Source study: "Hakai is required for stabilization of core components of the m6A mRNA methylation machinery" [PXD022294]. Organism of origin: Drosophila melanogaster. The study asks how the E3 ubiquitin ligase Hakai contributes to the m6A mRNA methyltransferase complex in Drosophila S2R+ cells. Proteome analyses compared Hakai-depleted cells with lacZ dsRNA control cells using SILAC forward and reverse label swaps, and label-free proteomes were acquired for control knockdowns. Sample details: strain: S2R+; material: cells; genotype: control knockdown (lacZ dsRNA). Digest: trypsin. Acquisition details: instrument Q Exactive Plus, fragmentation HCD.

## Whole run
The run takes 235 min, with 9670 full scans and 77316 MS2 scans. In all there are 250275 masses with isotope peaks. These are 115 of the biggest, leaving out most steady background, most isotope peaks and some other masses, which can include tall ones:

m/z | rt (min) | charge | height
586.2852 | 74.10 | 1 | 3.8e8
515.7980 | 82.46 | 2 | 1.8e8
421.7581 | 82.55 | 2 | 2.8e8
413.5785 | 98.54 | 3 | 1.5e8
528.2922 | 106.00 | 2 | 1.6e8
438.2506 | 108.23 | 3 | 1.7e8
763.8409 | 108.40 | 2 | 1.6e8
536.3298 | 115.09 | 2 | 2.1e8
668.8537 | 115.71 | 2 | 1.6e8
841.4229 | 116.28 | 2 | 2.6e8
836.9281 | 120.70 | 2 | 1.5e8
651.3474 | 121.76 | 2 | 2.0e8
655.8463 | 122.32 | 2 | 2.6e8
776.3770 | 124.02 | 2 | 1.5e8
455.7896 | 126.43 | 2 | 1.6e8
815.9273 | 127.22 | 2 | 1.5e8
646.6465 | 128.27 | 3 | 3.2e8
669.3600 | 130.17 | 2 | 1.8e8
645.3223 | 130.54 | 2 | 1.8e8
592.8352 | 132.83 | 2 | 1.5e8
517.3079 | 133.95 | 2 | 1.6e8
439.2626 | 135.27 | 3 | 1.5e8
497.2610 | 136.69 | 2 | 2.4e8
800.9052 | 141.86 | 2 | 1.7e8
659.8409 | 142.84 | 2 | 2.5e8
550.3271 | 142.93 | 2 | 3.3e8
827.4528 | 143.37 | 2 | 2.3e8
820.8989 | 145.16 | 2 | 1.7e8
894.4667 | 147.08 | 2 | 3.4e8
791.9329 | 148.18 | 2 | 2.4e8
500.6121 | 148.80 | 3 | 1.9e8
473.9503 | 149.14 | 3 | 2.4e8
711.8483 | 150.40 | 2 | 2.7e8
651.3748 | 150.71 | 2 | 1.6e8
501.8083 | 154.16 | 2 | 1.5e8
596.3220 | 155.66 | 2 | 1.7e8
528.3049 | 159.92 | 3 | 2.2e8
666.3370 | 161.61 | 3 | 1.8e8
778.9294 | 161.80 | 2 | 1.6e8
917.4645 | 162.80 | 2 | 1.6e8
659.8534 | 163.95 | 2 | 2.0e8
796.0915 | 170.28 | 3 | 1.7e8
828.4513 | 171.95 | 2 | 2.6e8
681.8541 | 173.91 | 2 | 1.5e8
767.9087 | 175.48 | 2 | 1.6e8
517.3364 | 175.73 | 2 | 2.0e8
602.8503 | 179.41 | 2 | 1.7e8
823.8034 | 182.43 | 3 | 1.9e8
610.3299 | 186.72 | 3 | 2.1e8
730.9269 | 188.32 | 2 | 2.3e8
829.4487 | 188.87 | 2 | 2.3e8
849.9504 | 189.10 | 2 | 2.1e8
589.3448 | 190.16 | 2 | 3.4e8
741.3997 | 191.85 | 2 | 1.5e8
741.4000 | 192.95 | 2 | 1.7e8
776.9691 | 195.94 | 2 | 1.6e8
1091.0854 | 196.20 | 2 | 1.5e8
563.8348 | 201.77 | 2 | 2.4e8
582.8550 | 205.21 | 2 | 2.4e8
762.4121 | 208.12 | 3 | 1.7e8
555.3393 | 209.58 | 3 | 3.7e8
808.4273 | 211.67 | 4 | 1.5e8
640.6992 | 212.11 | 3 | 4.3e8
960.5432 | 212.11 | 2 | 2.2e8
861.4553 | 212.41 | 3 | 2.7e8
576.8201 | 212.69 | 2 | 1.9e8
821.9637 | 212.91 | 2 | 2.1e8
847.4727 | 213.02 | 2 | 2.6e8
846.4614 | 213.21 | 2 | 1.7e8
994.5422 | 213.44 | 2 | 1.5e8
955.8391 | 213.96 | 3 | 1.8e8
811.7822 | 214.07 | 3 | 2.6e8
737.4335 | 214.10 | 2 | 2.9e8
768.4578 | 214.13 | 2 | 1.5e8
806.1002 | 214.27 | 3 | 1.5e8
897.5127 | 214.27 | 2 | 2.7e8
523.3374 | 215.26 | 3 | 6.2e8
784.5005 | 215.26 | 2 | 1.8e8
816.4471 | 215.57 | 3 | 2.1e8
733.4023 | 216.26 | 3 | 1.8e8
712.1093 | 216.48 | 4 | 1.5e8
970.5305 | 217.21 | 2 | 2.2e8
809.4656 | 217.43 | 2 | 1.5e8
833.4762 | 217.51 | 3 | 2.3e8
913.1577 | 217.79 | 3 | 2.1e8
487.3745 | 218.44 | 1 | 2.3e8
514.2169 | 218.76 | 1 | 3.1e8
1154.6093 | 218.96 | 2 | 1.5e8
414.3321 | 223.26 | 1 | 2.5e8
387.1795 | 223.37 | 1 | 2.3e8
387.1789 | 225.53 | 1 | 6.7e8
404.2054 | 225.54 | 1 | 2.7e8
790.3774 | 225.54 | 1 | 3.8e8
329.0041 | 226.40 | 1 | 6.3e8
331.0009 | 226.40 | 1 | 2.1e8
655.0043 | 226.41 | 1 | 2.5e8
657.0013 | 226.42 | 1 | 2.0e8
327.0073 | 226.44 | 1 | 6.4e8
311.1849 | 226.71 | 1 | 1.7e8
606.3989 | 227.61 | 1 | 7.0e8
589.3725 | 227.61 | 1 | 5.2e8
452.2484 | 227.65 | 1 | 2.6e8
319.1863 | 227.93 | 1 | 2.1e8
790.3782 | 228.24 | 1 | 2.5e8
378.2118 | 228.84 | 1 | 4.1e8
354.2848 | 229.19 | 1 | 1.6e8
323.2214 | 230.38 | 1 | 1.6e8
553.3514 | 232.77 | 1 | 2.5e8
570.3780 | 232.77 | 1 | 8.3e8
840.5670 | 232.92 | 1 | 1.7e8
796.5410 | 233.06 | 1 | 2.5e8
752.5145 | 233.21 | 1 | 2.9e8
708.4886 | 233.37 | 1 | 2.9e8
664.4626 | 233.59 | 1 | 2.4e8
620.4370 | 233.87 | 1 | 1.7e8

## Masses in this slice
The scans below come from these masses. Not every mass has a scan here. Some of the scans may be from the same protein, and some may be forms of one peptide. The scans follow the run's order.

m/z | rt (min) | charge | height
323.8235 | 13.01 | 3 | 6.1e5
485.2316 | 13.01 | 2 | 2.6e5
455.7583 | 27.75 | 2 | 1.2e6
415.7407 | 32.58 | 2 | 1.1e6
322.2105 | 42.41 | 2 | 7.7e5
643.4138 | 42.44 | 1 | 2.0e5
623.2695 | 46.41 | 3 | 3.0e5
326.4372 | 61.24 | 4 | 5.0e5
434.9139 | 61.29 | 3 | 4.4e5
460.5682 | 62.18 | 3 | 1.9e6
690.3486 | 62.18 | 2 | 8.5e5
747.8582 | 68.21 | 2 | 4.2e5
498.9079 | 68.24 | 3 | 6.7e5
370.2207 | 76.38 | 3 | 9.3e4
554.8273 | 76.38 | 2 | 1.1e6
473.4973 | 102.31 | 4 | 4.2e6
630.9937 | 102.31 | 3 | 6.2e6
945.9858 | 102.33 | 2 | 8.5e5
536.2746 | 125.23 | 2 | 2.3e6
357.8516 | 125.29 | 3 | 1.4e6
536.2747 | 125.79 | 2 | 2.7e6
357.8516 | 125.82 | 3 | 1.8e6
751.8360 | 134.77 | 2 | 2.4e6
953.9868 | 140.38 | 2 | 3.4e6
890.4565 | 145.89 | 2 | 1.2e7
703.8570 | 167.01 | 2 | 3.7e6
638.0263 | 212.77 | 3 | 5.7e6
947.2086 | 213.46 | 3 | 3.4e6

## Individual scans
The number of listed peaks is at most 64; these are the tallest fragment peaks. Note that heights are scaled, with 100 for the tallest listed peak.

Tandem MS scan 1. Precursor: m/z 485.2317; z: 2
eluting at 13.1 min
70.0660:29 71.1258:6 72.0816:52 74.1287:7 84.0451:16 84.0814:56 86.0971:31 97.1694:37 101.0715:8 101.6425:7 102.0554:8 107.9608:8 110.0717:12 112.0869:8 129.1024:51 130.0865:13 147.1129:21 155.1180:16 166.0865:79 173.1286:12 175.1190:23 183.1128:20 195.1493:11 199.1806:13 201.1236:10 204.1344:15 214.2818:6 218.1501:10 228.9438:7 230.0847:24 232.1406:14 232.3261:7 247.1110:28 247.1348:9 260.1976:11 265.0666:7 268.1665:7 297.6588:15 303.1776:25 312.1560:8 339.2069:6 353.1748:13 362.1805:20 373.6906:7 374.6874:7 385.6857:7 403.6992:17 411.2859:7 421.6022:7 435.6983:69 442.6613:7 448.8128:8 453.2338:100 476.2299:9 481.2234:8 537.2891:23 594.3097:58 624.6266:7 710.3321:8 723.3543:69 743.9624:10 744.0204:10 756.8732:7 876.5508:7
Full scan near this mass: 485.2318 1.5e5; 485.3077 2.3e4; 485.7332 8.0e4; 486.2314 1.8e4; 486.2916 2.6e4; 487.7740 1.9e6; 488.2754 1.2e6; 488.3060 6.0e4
Proposed peptides:
#1 VM(ox)EGPHAGR: 0.99
Peaks accounted for: 70.0660 is imm. P, 72.0816 is imm. V, 84.0451 is imm. E-H2O, 102.0554 is imm. E, 110.0717 is imm. H, 112.0869 is imm. R-NH3, 175.1190 is y1, 183.1128 is b2-CH4SO, 232.1406 is y2, 247.1110 is b2, 297.6588 is y6++, 303.1776 is y3, 312.1560 is b3-CH4SO, 353.1748 is y7-H2O++, 362.1805 is y7++, 403.6992 is y8-CH4SO++, 435.6983 is y8++, 453.2338 is prec-CH4SO++, 476.2299 is prec-H2O++, 537.2891 is y5, 594.3097 is y6, 723.3543 is y7

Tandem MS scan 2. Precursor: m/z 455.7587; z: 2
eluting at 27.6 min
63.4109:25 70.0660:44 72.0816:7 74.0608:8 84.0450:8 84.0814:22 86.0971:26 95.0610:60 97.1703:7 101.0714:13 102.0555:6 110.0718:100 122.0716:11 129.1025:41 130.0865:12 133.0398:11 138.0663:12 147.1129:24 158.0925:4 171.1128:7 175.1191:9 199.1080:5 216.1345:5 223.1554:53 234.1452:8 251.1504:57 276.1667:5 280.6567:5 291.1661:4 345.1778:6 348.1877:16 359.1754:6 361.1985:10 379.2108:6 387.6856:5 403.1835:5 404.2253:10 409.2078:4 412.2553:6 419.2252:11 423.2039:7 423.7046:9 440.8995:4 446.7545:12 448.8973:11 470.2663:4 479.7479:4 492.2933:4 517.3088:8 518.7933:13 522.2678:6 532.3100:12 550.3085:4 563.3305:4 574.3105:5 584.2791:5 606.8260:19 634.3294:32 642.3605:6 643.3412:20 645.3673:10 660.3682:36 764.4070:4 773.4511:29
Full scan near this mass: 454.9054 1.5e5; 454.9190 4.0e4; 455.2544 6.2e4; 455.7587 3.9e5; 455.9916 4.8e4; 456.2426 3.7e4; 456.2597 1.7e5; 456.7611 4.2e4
Proposed peptides:
#1 HLQLAGGSK: 0.99
Peaks accounted for: 84.0450 is imm. Q-NH3, 84.0814 is imm. K-NH3, 86.0971 is imm. L/I, 101.0714 is imm. Q, 110.0718 is imm. H, 129.1025 is y1-H2O, 130.0865 is y1-NH3, 147.1129 is y1, 216.1345 is y2-H2O, 223.1554 is a2, 234.1452 is y2, 251.1504 is b2, 291.1661 is y3, 348.1877 is y4, 361.1985 is b3-H2O, 379.2108 is b3, 419.2252 is y5, 446.7545 is prec-H2O++, 492.2933 is b4, 532.3100 is y6, 563.3305 is b5, 642.3605 is y7-H2O, 643.3412 is y7-NH3, 660.3682 is y7, 764.4070 is b8, 773.4511 is y8

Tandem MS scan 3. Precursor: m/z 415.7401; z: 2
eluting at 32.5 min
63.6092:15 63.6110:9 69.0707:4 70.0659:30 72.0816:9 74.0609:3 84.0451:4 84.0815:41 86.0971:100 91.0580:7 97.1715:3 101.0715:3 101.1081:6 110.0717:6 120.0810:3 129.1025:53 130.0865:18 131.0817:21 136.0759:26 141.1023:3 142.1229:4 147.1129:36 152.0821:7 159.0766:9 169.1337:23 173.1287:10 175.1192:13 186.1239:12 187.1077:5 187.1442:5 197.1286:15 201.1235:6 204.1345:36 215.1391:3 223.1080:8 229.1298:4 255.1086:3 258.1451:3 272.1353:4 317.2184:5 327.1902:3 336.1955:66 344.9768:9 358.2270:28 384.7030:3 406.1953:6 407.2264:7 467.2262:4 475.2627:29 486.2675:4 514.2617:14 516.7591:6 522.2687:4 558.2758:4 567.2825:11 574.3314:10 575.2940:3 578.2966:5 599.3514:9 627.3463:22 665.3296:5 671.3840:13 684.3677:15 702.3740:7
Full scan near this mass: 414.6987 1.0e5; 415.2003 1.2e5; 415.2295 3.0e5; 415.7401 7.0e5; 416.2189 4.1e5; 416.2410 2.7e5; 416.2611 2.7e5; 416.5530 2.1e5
Proposed peptides:
#1 DREILGK: 0.98
Peaks accounted for: 84.0451 is imm. E-H2O, 84.0815 is imm. K-NH3, 86.0971 is imm. L/I, 101.1081 is imm. K, 129.1025 is y1-H2O, 130.0865 is y1-NH3, 147.1129 is y1, 186.1239 is y2-H2O, 187.1077 is y2-NH3, 204.1345 is y2, 255.1086 is b2-NH3, 272.1353 is b2, 317.2184 is y3, 358.2270 is y6++, 407.2264 is prec-NH3++, 486.2675 is a4, 514.2617 is b4, 599.3514 is a5, 627.3463 is b5, 684.3677 is b6

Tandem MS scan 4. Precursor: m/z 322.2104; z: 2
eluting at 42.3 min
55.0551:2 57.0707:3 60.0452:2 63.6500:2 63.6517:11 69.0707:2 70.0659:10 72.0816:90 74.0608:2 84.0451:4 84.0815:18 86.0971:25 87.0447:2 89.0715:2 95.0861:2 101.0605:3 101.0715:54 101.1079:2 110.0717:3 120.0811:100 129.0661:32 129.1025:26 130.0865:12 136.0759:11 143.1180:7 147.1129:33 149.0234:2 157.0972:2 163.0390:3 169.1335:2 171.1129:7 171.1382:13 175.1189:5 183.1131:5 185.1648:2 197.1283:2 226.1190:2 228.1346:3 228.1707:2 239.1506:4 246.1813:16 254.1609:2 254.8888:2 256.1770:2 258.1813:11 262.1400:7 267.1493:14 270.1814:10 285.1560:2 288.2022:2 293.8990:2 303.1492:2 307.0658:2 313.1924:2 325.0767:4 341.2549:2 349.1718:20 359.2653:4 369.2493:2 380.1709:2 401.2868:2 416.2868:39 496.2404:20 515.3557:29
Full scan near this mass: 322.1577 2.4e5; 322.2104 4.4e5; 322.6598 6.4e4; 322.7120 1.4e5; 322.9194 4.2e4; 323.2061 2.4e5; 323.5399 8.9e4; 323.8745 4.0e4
Proposed peptides:
#1 GAVGIVK: 0.98
Peaks accounted for: 72.0816 is imm. V, 84.0815 is imm. K-NH3, 86.0971 is imm. L/I, 101.0715 is a2, 101.1079 is imm. K, 129.0661 is b2, 129.1025 is y1-H2O, 130.0865 is y1-NH3, 143.1180 is int(AV-CO), 147.1129 is y1, 157.0972 is int(VG), 171.1129 is int(AV), 228.1346 is b3, 228.1707 is y2-H2O, 246.1813 is y2, 258.1813 is y5++, 270.1814 is int(VGI), 285.1560 is b4, 341.2549 is y3-H2O, 359.2653 is y3, 369.2493 is int(VGIV), 416.2868 is y4, 515.3557 is y5

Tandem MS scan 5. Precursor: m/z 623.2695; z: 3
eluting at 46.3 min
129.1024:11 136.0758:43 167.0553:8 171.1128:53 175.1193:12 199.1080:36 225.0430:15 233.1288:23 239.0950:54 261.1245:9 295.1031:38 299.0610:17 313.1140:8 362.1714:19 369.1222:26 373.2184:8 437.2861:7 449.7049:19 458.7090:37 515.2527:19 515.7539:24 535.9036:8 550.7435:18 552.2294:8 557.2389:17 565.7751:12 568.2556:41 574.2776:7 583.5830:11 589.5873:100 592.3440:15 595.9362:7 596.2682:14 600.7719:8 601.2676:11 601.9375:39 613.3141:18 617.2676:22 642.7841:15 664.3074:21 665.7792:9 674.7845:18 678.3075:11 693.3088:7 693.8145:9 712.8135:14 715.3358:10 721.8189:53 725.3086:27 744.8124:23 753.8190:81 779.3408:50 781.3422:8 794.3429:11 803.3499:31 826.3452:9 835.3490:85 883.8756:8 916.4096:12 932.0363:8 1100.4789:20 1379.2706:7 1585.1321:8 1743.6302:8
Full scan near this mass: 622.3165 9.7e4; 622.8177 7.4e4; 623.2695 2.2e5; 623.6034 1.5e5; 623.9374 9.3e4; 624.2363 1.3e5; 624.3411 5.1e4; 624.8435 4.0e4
Proposed peptides:
#1 TPYGTM(ox)TPSHDGSM(ox)TPR: 0.99
Peaks accounted for: 136.0758 is imm. Y, 171.1128 is a2, 175.1193 is y1, 199.1080 is b2, 233.1288 is int(PY-CO), 261.1245 is int(PY), 362.1714 is b3, 373.2184 is y3, 550.7435 is y10++, 557.2389 is y15+++, 589.5873 is y16+++, 601.2676 is y11++, 601.9375 is prec-CH4SO+++, 617.2676 is prec-H2O+++, 664.3074 is y6, 665.7792 is b13-H2O++, 674.7845 is b13++, 693.3088 is y13-CH4SO++, 693.8145 is y13-CH4SO++ iso1, 715.3358 is y7-CH4SO, 721.8189 is y14-CH4SO++, 725.3086 is y13++, 744.8124 is y14-H2O++, 753.8190 is y14++, 779.3408 is y7, 803.3499 is y15-CH4SO++, 826.3452 is y15-H2O++, 835.3490 is y15++, 883.8756 is y16++, 1100.4789 is y10

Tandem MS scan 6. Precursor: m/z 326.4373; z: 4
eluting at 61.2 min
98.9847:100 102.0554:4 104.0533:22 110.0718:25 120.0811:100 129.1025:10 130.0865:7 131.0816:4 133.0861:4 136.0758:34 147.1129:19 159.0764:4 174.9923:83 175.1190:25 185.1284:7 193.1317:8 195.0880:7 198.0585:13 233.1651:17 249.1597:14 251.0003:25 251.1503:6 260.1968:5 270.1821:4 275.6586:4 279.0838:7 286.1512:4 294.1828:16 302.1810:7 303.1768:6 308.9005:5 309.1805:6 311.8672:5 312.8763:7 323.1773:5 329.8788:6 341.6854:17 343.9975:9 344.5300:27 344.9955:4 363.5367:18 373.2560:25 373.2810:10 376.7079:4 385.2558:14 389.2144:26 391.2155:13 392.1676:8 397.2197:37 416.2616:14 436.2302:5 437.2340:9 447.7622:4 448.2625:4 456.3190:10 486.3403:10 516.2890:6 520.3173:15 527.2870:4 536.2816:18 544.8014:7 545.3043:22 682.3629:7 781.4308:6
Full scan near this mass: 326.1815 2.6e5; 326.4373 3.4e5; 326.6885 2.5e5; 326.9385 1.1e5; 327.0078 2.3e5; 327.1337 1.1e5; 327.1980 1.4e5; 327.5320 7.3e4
Proposed peptides:
#1 ITGHLVHELQR: 0.99
Peaks accounted for: 102.0554 is imm. E, 110.0718 is imm. H, 175.1190 is y1, 286.1512 is y2-NH3, 302.1810 is b6-H2O++, 303.1768 is y2, 341.6854 is y5++, 344.5300 is y8+++, 363.5367 is y9+++, 391.2155 is y6++, 397.2197 is y10+++, 416.2616 is y3, 447.7622 is y7++, 448.2625 is y7++ iso1, 516.2890 is y8++, 544.8014 is y9++, 545.3043 is y4, 682.3629 is y5, 781.4308 is y6

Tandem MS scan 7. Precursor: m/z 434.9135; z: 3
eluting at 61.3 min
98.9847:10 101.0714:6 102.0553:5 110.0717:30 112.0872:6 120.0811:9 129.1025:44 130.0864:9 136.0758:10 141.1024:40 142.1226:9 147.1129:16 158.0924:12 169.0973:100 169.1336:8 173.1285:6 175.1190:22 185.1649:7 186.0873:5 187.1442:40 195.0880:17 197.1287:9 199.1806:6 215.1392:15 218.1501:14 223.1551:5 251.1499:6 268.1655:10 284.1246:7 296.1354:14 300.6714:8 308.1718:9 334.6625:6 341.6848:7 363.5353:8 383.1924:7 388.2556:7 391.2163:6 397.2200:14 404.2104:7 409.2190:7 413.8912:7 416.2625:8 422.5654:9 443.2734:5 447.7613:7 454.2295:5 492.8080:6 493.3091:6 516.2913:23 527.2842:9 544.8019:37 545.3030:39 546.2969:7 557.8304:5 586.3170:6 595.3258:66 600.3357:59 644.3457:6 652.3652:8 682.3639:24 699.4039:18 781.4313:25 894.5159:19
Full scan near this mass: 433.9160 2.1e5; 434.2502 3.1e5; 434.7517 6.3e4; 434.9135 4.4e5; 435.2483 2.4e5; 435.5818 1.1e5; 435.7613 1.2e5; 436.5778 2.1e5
The same neutral mass as scan 6, at another charge and at about the same time. Recurring here: that scan's y5++, y6, y6++, y7++, y8++, y9++, y9+++ and y10+++.
Proposed peptides:
#1 ITGHLVHELQR: 0.99
Peaks accounted for: 101.0714 is imm. Q, 102.0553 is imm. E, 110.0717 is imm. H, 112.0872 is imm. R-NH3, 158.0924 is y1-NH3, 175.1190 is y1, 187.1442 is a2, 195.0880 is int(GH), 197.1287 is b2-H2O, 215.1392 is b2, 223.1551 is int(HL-CO), 251.1499 is int(HL), 296.1354 is int(TGH), 308.1718 is int(GHL), 341.6848 is y5++, 363.5353 is y9+++, 391.2163 is y6++, 397.2200 is y10+++, 409.2190 is b4, 416.2625 is y3, 447.7613 is y7++, 516.2913 is y8++, 544.8019 is y9++, 545.3030 is y4, 586.3170 is y10-H2O++, 595.3258 is y10++, 682.3639 is y5, 781.4313 is y6, 894.5159 is y7

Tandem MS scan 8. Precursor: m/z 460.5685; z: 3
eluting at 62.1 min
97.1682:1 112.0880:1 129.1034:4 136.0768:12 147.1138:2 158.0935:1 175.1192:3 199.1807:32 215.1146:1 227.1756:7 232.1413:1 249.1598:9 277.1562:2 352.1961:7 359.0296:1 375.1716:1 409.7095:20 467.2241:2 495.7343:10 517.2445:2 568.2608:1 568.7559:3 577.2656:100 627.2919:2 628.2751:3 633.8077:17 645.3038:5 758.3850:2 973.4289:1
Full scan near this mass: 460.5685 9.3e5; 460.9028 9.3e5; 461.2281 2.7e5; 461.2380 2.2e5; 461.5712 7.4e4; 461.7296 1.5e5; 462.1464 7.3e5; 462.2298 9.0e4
Proposed peptides:
#1 IIYGDDRESVGR: 0.99
Peaks accounted for: 112.0880 is imm. R-NH3, 136.0768 is imm. Y, 158.0935 is y1-NH3, 175.1192 is y1, 199.1807 is a2, 215.1146 is y2-NH3, 227.1756 is b2, 232.1413 is y2, 249.1598 is int(IY-CO), 277.1562 is int(IY), 352.1961 is y6++, 409.7095 is y7++, 467.2241 is y8++, 495.7343 is y9++, 568.2608 is y10-H2O++, 568.7559 is y10-NH3++, 577.2656 is y10++, 633.8077 is y11++, 973.4289 is y9-NH3

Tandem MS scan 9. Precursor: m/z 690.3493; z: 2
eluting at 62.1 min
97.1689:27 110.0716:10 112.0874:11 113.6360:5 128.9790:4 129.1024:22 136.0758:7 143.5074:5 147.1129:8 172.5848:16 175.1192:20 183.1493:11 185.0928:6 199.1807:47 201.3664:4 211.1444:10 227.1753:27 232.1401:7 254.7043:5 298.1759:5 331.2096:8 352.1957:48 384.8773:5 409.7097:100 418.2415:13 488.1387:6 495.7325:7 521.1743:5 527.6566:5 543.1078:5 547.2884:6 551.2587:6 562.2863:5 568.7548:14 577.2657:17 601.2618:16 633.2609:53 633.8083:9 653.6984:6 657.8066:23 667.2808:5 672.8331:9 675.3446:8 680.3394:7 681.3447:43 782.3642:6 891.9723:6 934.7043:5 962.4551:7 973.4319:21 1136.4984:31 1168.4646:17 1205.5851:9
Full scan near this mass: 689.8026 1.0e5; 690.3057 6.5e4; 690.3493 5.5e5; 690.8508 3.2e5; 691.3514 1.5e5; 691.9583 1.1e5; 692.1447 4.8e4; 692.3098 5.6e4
The same neutral mass as scan 8, at another charge and at about the same time. Recurring here: scan 8's b2, y1, y2, y6++, y7++, y9++, y10++ and y11++.
Proposed peptides:
#1 IIYGDDRESVGR: 0.99
Peaks accounted for: 112.0874 is imm. R-NH3, 136.0758 is imm. Y, 175.1192 is y1, 199.1807 is a2, 227.1753 is b2, 232.1401 is y2, 331.2096 is y3, 352.1957 is y6++, 409.7097 is y7++, 418.2415 is y4, 495.7325 is y9++, 547.2884 is y5, 562.2863 is b5, 568.7548 is y10-NH3++, 577.2657 is y10++, 633.8083 is y11++, 681.3447 is prec-H2O++, 962.4551 is b8, 973.4319 is y9-NH3, 1136.4984 is y10-NH3, 1205.5851 is b11

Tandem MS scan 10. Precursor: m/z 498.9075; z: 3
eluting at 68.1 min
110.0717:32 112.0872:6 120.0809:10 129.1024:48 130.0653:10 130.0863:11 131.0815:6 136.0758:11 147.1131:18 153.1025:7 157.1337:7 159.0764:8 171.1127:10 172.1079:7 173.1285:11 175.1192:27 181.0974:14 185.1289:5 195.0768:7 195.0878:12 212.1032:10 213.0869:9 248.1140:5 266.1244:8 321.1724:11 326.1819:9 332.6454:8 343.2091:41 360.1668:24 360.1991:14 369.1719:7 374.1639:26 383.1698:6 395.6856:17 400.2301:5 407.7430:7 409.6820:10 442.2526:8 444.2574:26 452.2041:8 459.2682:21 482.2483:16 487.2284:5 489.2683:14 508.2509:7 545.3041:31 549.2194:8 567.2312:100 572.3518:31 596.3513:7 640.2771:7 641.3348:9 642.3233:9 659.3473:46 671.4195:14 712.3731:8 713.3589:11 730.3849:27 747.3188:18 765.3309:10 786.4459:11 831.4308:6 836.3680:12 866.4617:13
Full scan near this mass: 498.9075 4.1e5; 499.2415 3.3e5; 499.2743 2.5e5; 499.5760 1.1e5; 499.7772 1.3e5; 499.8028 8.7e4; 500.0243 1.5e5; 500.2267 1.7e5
Proposed peptides:
#1 HGAWDPTANTTPAR: 0.99
Peaks accounted for: 110.0717 is imm. H, 112.0872 is imm. R-NH3, 172.1079 is y3++, 175.1192 is y1, 195.0878 is b2, 213.0869 is int(DP), 248.1140 is b3-H2O, 266.1244 is b3, 321.1724 is y6-H2O++, 326.1819 is y3-NH3, 332.6454 is b6++, 343.2091 is y3, 374.1639 is b7-H2O++, 383.1698 is b7++, 409.6820 is b8-H2O++, 444.2574 is y4, 452.2041 is b4, 545.3041 is y5, 549.2194 is b5-H2O, 567.2312 is b5, 641.3348 is y6-H2O, 642.3233 is y6-NH3, 659.3473 is y6, 712.3731 is y7-H2O, 713.3589 is y7-NH3, 730.3849 is y7, 747.3188 is b7-H2O, 765.3309 is b7, 831.4308 is y8, 836.3680 is b8

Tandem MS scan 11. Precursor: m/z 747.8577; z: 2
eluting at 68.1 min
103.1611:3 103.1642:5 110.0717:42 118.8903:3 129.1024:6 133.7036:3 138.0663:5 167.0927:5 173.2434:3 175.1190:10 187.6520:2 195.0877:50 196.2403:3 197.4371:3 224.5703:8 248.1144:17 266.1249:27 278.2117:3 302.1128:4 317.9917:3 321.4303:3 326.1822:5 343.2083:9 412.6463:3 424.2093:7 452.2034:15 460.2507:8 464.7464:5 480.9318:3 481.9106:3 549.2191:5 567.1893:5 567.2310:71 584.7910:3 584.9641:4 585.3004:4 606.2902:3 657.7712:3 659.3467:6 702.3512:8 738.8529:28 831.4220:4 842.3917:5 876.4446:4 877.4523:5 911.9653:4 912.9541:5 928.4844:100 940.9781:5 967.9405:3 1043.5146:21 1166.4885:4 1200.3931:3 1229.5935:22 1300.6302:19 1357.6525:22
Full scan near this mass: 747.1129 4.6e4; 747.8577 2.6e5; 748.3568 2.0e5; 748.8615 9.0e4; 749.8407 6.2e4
Same neutral mass as scan 10, in a different charge state and at about the same time. Shared peaks include scan 10's b2, b3, b4, b5, y1, y3 and y6.
Proposed peptides:
#1 HGAWDPTANTTPAR: 0.99
Peaks accounted for: 110.0717 is imm. H, 167.0927 is a2, 175.1190 is y1, 195.0877 is b2, 248.1144 is b3-H2O, 266.1249 is b3, 302.1128 is int(WD), 326.1822 is y3-NH3, 343.2083 is y3, 424.2093 is a4, 452.2034 is b4, 464.7464 is y9++, 549.2191 is b5-H2O, 567.2310 is b5, 606.2902 is y11-H2O++, 659.3467 is y6, 738.8529 is prec-H2O++, 928.4844 is y9, 1043.5146 is y10, 1229.5935 is y11, 1300.6302 is y12, 1357.6525 is y13

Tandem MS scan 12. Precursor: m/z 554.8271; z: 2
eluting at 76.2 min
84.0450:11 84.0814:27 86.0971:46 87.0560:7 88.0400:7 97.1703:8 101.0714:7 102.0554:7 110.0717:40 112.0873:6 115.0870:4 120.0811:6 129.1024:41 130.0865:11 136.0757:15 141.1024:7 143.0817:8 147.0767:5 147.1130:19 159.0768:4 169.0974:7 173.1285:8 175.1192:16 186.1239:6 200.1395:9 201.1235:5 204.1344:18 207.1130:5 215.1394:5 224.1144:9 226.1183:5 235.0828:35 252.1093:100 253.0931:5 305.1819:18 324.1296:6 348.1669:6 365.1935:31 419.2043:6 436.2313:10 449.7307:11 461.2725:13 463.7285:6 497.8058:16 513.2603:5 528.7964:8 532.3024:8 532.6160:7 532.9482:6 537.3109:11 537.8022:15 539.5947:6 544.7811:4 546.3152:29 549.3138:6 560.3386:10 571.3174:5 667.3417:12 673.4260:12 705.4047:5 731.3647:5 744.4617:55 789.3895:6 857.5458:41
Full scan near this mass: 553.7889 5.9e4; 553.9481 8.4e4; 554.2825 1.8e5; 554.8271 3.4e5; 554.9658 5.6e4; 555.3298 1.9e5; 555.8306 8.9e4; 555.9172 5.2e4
Proposed peptides:
#1 NHIAIVGVTGK: 0.99
Peaks accounted for: 84.0814 is imm. K-NH3, 86.0971 is imm. L/I, 87.0560 is a1, 110.0717 is imm. H, 129.1024 is y1-H2O, 130.0865 is y1-NH3, 147.1130 is y1, 159.0768 is int(TG), 173.1285 is int(VT-CO), 186.1239 is y2-H2O, 201.1235 is int(VT), 204.1344 is y2, 224.1144 is a2, 235.0828 is b2-NH3, 252.1093 is b2, 305.1819 is y3, 348.1669 is b3-NH3, 365.1935 is b3, 419.2043 is b4-NH3, 436.2313 is b4, 461.2725 is y5, 497.8058 is y10++, 546.3152 is prec-NH3++, 549.3138 is b5, 560.3386 is y6, 673.4260 is y7, 705.4047 is b7, 744.4617 is y8, 857.5458 is y9

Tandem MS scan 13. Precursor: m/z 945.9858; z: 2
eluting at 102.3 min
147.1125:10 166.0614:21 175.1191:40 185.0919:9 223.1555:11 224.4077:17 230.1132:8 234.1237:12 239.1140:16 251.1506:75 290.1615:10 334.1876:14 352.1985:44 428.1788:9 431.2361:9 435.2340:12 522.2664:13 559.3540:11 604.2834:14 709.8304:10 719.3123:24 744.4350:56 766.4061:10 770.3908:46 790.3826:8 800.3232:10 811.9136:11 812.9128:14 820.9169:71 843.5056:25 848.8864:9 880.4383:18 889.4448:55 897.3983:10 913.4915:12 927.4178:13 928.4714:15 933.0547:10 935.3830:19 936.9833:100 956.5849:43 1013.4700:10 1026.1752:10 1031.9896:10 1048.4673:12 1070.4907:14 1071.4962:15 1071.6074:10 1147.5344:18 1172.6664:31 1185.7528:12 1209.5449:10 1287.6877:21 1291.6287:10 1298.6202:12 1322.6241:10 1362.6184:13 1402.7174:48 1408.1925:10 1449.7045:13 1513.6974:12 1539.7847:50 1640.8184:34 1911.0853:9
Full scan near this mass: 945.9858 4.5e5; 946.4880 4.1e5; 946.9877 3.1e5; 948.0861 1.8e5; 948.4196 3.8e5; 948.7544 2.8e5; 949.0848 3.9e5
Proposed peptides:
#1 IHTHDDTDLVGQTGIIR: 0.99
Peaks accounted for: 175.1191 is y1, 223.1555 is a2, 230.1132 is int(QT), 239.1140 is int(HT), 251.1506 is b2, 334.1876 is b3-H2O, 352.1985 is b3, 559.3540 is y5, 604.2834 is b5, 719.3123 is b6, 744.4350 is y7, 770.3908 is y14++, 811.9136 is y15-H2O++, 820.9169 is y15++, 843.5056 is y8, 880.4383 is y16-H2O++, 889.4448 is y16++, 935.3830 is b8, 936.9833 is prec-H2O++, 956.5849 is y9, 1048.4673 is b9, 1071.6074 is y10, 1147.5344 is b10, 1172.6664 is y11, 1287.6877 is y12, 1402.7174 is y13, 1539.7847 is y14, 1640.8184 is y15
Apparently also in the isolation window: QHYMQQTLTTSPSSTAGM(ox)TSGVSPYR/3 at m/z 944.77, with 435.2340 is y3, 522.2664 is y4, 1013.4700 is y9, 1070.4907 is y10, 1513.6974 is y15

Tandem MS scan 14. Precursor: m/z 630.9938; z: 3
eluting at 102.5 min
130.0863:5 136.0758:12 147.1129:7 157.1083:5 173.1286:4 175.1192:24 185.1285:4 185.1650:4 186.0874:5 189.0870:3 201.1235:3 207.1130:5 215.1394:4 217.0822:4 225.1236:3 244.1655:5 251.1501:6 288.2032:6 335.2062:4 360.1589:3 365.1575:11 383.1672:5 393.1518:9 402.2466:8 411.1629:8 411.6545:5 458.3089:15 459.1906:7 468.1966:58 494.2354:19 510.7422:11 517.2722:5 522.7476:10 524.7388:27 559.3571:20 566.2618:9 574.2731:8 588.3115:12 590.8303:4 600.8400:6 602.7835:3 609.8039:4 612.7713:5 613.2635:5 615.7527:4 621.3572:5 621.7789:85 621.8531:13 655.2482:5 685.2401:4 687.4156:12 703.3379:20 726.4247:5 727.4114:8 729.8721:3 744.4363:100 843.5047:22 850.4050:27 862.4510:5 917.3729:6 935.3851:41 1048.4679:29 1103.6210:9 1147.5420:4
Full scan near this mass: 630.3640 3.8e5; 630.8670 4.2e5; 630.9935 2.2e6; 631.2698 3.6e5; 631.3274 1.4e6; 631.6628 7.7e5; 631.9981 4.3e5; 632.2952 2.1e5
The same neutral mass as scan 13, in a different charge state and at about the same time. The peaks in common include scan 13's b2, b8, b9, b10, y1, y5, y7 and y8.
Proposed peptides:
#1 IHTHDDTDLVGQTGIIR: 0.99
Peaks accounted for: 157.1083 is y1-H2O, 175.1192 is y1, 186.0874 is int(GQ), 189.0870 is int(DT-CO), 217.0822 is int(DT), 251.1501 is b2, 288.2032 is y2, 335.2062 is y6-H2O++, 360.1589 is b6++, 458.3089 is y4, 459.1906 is b8-H2O++, 468.1966 is b8++, 524.7388 is b9++, 559.3571 is y5, 574.2731 is b10++, 602.7835 is b11++, 687.4156 is y6, 726.4247 is y7-H2O, 727.4114 is y7-NH3, 744.4363 is y7, 843.5047 is y8, 917.3729 is b8-H2O, 935.3851 is b8, 1048.4679 is b9, 1147.5420 is b10

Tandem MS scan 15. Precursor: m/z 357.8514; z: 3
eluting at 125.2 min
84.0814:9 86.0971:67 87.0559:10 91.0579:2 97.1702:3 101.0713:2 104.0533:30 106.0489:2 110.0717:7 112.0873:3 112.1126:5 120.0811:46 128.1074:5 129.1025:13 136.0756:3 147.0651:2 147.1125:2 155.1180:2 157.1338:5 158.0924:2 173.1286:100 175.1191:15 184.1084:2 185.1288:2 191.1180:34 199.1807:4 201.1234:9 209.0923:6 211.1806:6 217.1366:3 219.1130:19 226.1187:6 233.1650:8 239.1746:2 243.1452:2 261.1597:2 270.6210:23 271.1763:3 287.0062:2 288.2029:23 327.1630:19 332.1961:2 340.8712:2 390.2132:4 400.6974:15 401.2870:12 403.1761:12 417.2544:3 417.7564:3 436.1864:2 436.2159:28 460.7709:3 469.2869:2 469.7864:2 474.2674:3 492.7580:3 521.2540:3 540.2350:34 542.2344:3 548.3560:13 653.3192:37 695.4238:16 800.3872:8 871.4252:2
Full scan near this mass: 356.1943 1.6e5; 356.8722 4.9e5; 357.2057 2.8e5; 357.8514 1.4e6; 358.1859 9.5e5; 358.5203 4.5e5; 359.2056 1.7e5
Proposed peptides:
#1 SLAFLHC(nem)R: 0.99
Peaks accounted for: 86.0971 is imm. L/I, 110.0717 is imm. H, 112.0873 is imm. R-NH3, 120.0811 is imm. F, 157.1338 is int(LA-CO), 158.0924 is y1-NH3, 173.1286 is a2, 175.1191 is y1, 185.1288 is int(LA), 191.1180 is int(AF-CO), 201.1234 is b2, 219.1130 is int(AF), 233.1650 is int(FL-CO), 261.1597 is int(FL), 270.6210 is y3++, 327.1630 is y4++, 332.1961 is int(LAF), 400.6974 is y5++, 403.1761 is y2, 436.2159 is y6++, 492.7580 is y7++, 540.2350 is y3, 653.3192 is y4, 800.3872 is y5, 871.4252 is y6

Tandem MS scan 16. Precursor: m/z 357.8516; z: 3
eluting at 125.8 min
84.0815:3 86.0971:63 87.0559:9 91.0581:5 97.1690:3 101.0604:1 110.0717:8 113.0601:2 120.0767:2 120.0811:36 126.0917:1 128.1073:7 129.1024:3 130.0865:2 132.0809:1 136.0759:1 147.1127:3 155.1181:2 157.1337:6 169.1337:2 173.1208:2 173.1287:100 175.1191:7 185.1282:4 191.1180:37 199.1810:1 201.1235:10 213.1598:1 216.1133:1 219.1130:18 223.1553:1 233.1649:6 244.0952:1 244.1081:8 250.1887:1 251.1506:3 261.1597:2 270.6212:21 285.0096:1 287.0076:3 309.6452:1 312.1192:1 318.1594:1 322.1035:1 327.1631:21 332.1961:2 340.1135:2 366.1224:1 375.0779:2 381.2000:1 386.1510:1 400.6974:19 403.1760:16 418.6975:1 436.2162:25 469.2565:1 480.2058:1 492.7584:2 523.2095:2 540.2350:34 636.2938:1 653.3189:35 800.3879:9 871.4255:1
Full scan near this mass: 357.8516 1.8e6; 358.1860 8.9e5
The same precursor as scan 15. The peaks in common include that scan's y3++, y4, y4++, y5, y5++, y6, y6++ and y7++.
Proposed peptides:
#1 SLAFLHC(nem)R: 0.99
Peaks accounted for: 86.0971 is imm. L/I, 110.0717 is imm. H, 120.0811 is imm. F, 157.1337 is int(LA-CO), 173.1287 is a2, 175.1191 is y1, 185.1282 is int(LA), 191.1180 is int(AF-CO), 201.1235 is b2, 219.1130 is int(AF), 223.1553 is int(LH-CO), 233.1649 is int(FL-CO), 251.1506 is int(LH), 261.1597 is int(FL), 270.6212 is y3++, 327.1631 is y4++, 332.1961 is int(LAF), 366.1224 is int(HC(nem)), 386.1510 is y2-NH3, 400.6974 is y5++, 403.1760 is y2, 436.2162 is y6++, 469.2565 is int(AFLH), 492.7584 is y7++, 523.2095 is y3-NH3, 540.2350 is y3, 636.2938 is y4-NH3, 653.3189 is y4, 800.3879 is y5, 871.4255 is y6

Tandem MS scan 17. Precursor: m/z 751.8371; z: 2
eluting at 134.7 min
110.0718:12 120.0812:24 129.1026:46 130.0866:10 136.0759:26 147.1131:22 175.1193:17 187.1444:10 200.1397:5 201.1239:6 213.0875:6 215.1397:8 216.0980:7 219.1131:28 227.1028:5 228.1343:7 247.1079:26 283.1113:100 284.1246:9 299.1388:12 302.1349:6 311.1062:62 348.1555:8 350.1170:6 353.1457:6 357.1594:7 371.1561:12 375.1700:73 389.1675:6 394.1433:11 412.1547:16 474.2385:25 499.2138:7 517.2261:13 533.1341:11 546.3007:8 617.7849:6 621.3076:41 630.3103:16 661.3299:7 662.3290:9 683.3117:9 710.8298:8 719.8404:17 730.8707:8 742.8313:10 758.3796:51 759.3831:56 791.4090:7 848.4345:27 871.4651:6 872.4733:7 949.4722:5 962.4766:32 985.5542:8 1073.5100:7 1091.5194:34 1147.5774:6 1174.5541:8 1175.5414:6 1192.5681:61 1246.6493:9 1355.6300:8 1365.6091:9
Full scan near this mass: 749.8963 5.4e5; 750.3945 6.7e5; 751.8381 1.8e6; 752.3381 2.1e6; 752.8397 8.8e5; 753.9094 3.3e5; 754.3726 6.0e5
Proposed peptides:
#1 M(ox)YTENGGIFVC(nem)K: 0.99
Peaks accounted for: 120.0812 is imm. F, 129.1026 is y1-H2O, 130.0866 is y1-NH3, 136.0759 is imm. Y, 147.1131 is y1, 228.1343 is int(GGI), 247.1079 is b2-CH4SO, 283.1113 is a2, 311.1062 is b2, 348.1555 is b3-CH4SO, 357.1594 is y2-H2O, 375.1700 is y2, 394.1433 is b3-H2O, 412.1547 is b3, 474.2385 is y3, 621.3076 is y4, 719.8404 is prec-CH4SO++, 742.8313 is prec-H2O++, 791.4090 is y6, 848.4345 is y7, 962.4766 is y8, 1073.5100 is y9-H2O, 1091.5194 is y9, 1174.5541 is y10-H2O, 1175.5414 is y10-NH3, 1192.5681 is y10, 1355.6300 is y11

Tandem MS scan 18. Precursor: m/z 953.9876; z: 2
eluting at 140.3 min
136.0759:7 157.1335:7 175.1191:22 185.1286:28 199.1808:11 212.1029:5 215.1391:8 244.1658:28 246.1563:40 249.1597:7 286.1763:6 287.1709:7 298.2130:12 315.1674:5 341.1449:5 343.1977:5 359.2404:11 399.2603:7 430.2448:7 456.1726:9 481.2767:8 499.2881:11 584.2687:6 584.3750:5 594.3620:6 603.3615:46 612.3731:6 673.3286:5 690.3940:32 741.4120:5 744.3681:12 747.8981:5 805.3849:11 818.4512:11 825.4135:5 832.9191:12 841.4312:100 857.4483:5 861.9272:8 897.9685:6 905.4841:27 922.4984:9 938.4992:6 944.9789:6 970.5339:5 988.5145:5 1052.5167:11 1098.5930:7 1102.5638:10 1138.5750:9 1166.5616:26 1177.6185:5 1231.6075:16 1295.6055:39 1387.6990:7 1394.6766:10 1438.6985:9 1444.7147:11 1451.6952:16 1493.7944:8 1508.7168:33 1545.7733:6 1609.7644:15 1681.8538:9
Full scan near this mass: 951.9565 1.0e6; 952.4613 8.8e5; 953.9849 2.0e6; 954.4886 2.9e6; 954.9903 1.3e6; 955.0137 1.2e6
Proposed peptides:
#1 IALTGGVENM(ox)SQSPFIAR: 0.99
Peaks accounted for: 157.1335 is a2, 175.1191 is y1, 185.1286 is b2, 215.1391 is int(LT), 246.1563 is y2, 286.1763 is int(ALT), 298.2130 is b3, 315.1674 is int(TGGV), 343.1977 is int(ALTG), 359.2404 is y3, 399.2603 is b4, 584.3750 is a7, 594.3620 is b7-H2O, 603.3615 is y5, 612.3731 is b7, 690.3940 is y6, 741.4120 is b8, 805.3849 is y15++, 818.4512 is y7, 861.9272 is y16++, 905.4841 is y8, 944.9789 is prec-H2O++, 988.5145 is y9-CH4SO, 1052.5167 is y9, 1102.5638 is y10-CH4SO, 1166.5616 is y10, 1231.6075 is y11-CH4SO, 1295.6055 is y11, 1387.6990 is y13-CH4SO, 1394.6766 is y12, 1444.7147 is y14-CH4SO, 1451.6952 is y13, 1508.7168 is y14, 1545.7733 is y15-CH4SO, 1609.7644 is y15
Apparently also in the isolation window: LLPNEDKQLIANEWPK/2 at m/z 954.51, with 244.1658 is y2, 430.2448 is y3, 673.3286 is y5, 744.3681 is y6, 857.4483 is y7, 938.4992 is b8, 970.5339 is y8, 1098.5930 is y9, 1681.8538 is y14

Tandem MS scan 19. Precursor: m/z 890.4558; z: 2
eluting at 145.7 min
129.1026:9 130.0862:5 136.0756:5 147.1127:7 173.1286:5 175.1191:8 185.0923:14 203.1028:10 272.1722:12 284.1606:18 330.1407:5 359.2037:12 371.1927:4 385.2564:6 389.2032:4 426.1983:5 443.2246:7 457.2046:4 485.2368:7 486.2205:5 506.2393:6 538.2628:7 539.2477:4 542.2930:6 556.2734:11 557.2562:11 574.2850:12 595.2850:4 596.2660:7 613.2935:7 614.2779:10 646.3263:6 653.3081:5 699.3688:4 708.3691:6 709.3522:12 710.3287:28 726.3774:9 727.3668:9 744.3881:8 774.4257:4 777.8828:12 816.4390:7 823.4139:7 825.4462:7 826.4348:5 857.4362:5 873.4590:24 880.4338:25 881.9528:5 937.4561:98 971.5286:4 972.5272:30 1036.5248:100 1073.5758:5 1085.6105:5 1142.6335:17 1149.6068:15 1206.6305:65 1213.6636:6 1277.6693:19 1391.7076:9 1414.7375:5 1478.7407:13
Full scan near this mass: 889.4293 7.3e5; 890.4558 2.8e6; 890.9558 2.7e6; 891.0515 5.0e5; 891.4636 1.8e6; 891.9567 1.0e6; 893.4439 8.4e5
Proposed peptides:
#1 TTVSNAGIVGGLGFM(ox)SPR: 0.99
Peaks accounted for: 175.1191 is y1, 185.0923 is b2-H2O, 203.1028 is b2, 272.1722 is y2, 284.1606 is b3-H2O, 330.1407 is int(SNAG), 359.2037 is y3, 371.1927 is b4-H2O, 389.2032 is b4, 485.2368 is b5-H2O, 486.2205 is b5-NH3, 506.2393 is y4, 556.2734 is b6-H2O, 557.2562 is b6-NH3, 574.2850 is b6, 613.2935 is b7-H2O, 614.2779 is b7-NH3, 646.3263 is y6-CH4SO, 653.3081 is y5, 710.3287 is y6, 726.3774 is b8-H2O, 727.3668 is b8-NH3, 744.3881 is b8, 816.4390 is y8-CH4SO, 823.4139 is y7, 825.4462 is b9-H2O, 826.4348 is b9-NH3, 873.4590 is y9-CH4SO, 880.4338 is y8, 937.4561 is y9, 972.5272 is y10-CH4SO, 1036.5248 is y10, 1085.6105 is y11-CH4SO, 1142.6335 is y12-CH4SO, 1149.6068 is y11, 1206.6305 is y12, 1213.6636 is y13-CH4SO, 1277.6693 is y13, 1391.7076 is y14, 1414.7375 is y15-CH4SO, 1478.7407 is y15

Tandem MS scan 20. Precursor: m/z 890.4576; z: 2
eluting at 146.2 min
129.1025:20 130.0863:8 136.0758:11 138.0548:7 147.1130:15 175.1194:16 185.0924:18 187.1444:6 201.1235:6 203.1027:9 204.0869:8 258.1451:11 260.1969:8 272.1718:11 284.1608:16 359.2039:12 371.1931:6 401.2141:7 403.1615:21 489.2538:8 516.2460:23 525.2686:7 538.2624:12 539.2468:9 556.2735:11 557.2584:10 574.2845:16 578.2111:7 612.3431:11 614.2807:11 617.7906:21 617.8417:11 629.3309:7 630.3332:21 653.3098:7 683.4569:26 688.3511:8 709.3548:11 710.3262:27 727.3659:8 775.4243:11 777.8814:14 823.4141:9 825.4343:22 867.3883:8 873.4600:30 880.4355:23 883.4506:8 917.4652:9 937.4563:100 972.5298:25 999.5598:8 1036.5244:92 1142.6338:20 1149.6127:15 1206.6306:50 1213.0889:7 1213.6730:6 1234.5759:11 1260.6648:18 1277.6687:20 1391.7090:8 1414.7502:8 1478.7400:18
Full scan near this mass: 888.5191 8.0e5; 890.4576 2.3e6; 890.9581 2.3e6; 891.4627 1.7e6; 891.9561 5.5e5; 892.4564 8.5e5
Same precursor as scan 19 and at about the same time. Recurring here: scan 19's y8, y9, y10, y11, y12, y13, y14 and y15.
Proposed peptides:
#1 TTVSNAGIVGGLGFM(ox)SPR: 0.99
Peaks accounted for: 175.1194 is y1, 185.0924 is b2-H2O, 201.1235 is int(TV), 203.1027 is b2, 272.1718 is y2, 284.1608 is b3-H2O, 359.2039 is y3, 371.1931 is b4-H2O, 556.2735 is b6-H2O, 557.2584 is b6-NH3, 574.2845 is b6, 614.2807 is b7-NH3, 630.3332 is y13-H2O++, 653.3098 is y5, 710.3262 is y6, 727.3659 is b8-NH3, 823.4141 is y7, 873.4600 is y9-CH4SO, 880.4355 is y8, 883.4506 is b10-NH3, 937.4563 is y9, 972.5298 is y10-CH4SO, 1036.5244 is y10, 1142.6338 is y12-CH4SO, 1149.6127 is y11, 1206.6306 is y12, 1213.6730 is y13-CH4SO, 1277.6687 is y13, 1391.7090 is y14, 1414.7502 is y15-CH4SO, 1478.7400 is y15

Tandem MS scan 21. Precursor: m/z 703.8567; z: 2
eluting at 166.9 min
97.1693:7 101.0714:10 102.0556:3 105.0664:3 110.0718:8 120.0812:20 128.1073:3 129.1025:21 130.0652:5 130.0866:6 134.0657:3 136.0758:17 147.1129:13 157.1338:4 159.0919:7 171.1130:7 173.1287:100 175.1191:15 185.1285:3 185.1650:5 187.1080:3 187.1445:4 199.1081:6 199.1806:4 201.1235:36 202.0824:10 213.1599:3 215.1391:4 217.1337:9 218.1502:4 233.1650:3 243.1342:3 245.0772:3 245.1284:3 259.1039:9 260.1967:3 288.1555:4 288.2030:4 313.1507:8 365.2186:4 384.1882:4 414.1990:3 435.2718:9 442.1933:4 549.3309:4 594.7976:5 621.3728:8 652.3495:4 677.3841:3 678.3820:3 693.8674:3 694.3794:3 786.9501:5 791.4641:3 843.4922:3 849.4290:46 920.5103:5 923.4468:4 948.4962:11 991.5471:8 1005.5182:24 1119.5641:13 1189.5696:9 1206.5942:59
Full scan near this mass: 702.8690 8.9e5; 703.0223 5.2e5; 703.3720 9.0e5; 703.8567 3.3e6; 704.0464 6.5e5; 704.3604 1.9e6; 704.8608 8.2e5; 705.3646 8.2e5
Proposed peptides:
#1 TVSNGVC(nem)SVFLR: 0.99
Peaks accounted for: 120.0812 is imm. F, 173.1287 is a2, 175.1191 is y1, 187.1080 is int(VS), 201.1235 is b2, 202.0824 is int(SN), 259.1039 is int(SNG), 288.1555 is b3, 288.2030 is y2, 384.1882 is b4-H2O, 435.2718 is y3, 442.1933 is b5-NH3, 594.7976 is y10-H2O++, 621.3728 is y5, 849.4290 is y6, 948.4962 is y7, 1005.5182 is y8, 1119.5641 is y9, 1189.5696 is y10-NH3, 1206.5942 is y10

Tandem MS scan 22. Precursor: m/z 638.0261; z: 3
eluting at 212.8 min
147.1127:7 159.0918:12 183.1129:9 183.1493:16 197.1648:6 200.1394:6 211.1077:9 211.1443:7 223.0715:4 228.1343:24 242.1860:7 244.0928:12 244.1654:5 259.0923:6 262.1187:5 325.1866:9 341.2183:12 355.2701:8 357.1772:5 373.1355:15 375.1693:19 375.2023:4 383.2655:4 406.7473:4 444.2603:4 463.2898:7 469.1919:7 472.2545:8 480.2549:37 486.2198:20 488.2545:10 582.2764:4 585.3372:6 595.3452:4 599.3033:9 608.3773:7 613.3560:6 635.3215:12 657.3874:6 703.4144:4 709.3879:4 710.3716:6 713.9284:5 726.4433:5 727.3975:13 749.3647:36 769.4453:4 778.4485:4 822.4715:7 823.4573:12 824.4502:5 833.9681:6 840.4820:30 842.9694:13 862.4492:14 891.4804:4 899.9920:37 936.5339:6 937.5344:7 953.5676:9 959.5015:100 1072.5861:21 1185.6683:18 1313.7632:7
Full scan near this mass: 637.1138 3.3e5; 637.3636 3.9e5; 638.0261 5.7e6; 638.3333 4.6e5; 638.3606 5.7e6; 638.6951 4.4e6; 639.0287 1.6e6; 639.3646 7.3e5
Proposed peptides:
#1 INEEIKLLPINFLC(nem)K: 0.99
Peaks accounted for: 147.1127 is y1, 183.1493 is int(LP-CO), 200.1394 is a2, 211.1077 is b2-NH3, 211.1443 is int(LP), 228.1343 is b2, 242.1860 is int(IK), 244.0928 is int(NE), 259.0923 is int(EE), 262.1187 is int(NF), 325.1866 is int(PIN), 355.2701 is int(IKL), 357.1772 is b3, 373.1355 is int(NEE), 375.1693 is y2, 375.2023 is int(INF), 469.1919 is b4-NH3, 472.2545 is int(PINF), 480.2549 is y7++, 486.2198 is b4, 488.2545 is y3, 582.2764 is b5-NH3, 585.3372 is int(PINFL), 599.3033 is b5, 635.3215 is y4, 657.3874 is y10++, 709.3879 is b6-H2O, 710.3716 is b6-NH3, 713.9284 is y11++, 727.3975 is b6, 749.3647 is y5, 769.4453 is b13++, 778.4485 is y12++, 822.4715 is b7-H2O, 823.4573 is b7-NH3, 833.9681 is y13-H2O++, 840.4820 is b7, 842.9694 is y13++, 862.4492 is y6, 891.4804 is y14-NH3++, 899.9920 is y14++, 936.5339 is b8-NH3, 953.5676 is b8, 959.5015 is y7, 1072.5861 is y8, 1185.6683 is y9, 1313.7632 is y10

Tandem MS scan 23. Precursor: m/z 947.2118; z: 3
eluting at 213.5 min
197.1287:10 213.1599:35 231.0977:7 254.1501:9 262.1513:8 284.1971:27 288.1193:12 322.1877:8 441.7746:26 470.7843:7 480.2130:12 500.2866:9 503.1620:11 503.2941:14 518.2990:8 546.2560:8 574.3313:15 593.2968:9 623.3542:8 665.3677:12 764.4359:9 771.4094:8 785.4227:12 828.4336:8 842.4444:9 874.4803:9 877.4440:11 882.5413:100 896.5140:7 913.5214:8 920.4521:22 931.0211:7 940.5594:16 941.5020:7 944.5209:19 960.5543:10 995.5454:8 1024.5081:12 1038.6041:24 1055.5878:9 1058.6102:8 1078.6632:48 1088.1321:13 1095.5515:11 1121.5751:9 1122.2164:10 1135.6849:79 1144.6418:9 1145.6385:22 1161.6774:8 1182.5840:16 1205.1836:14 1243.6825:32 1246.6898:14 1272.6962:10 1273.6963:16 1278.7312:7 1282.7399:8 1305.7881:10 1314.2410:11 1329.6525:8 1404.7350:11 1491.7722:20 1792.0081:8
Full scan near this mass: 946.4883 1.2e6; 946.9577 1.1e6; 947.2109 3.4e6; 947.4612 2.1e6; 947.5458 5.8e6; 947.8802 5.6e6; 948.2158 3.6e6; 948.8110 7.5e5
Proposed peptides:
#1 LVAFSFVGVKPEIM(ox)GIGPVPAIQNVLK: 0.90
Peaks accounted for: 197.1287 is int(PV), 213.1599 is b2, 254.1501 is int(GPV), 284.1971 is b3, 441.7746 is y8++, 500.2866 is b5-H2O, 518.2990 is b5, 623.3542 is int(PAIQNV), 665.3677 is b6, 764.4359 is b7, 882.5413 is y8, 896.5140 is y17++, 960.5543 is y18++, 1038.6041 is y20++, 1078.6632 is y10, 1088.1321 is y21++, 1135.6849 is y11, 1161.6774 is y22++, 1205.1836 is y23++, 1305.7881 is y13, 1314.2410 is y25++, 1792.0081 is y17

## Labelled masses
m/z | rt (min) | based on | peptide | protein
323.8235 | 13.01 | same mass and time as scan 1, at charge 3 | VM(ox)EGPHAGR | Spt5
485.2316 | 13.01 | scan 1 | VM(ox)EGPHAGR | Spt5
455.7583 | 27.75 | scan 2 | HLQLAGGSK | Spt5
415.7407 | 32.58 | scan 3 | DREILGK | Spt5
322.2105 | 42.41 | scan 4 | GAVGIVK | Spt5
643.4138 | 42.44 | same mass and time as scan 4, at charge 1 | GAVGIVK | Spt5
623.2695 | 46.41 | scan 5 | TPYGTM(ox)TPSHDGSM(ox)TPR | Spt5
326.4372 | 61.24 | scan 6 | ITGHLVHELQR | Acaa
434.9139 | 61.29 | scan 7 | ITGHLVHELQR | Acaa
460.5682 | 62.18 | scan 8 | IIYGDDRESVGR | Spt5
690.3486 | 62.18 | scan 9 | IIYGDDRESVGR | Spt5
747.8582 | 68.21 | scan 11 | HGAWDPTANTTPAR | Spt5
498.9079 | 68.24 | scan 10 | HGAWDPTANTTPAR | Spt5
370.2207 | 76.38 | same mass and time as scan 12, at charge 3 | NHIAIVGVTGK | Spt5
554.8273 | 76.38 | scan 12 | NHIAIVGVTGK | Spt5
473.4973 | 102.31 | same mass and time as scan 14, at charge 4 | IHTHDDTDLVGQTGIIR | Spt5
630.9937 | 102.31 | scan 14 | IHTHDDTDLVGQTGIIR | Spt5
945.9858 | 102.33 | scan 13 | IHTHDDTDLVGQTGIIR | Spt5
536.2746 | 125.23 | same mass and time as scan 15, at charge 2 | SLAFLHC(nem)R | Spt5
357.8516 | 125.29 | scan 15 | SLAFLHC(nem)R | Spt5
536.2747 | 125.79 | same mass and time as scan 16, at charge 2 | SLAFLHC(nem)R | Spt5
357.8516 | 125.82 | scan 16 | SLAFLHC(nem)R | Spt5
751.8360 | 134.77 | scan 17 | M(ox)YTENGGIFVC(nem)K | Spt5
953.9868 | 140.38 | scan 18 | IALTGGVENM(ox)SQSPFIAR | Acaa
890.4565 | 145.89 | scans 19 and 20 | TTVSNAGIVGGLGFM(ox)SPR | Spt5
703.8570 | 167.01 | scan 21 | TVSNGVC(nem)SVFLR | Spt5
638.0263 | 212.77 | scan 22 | INEEIKLLPINFLC(nem)K | Spt5
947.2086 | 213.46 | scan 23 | LVAFSFVGVKPEIM(ox)GIGPVPAIQNVLK | Acaa

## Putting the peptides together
- Scans 1, 2, 3, 4, 5, 8, 9, 10, 11, 12, 13, 14, 15, 16, 17, 19, 20, 21 and 22: 14 peptides of Transcription elongation factor SPT5 (Spt5, Q9V460). These scans cover residues 643-651, 661-680, 683-709, 738-744, 755-761, 784-794, 841-871, 981-1009, 1035-1046 and 1059-1073 of its 1078 residues.
- Scans 6, 7, 18 and 23: 3 peptides of HL08109p (Acaa, Q9VL70). These scans cover residues 115-132, 281-307 and 363-373 of its 398 residues.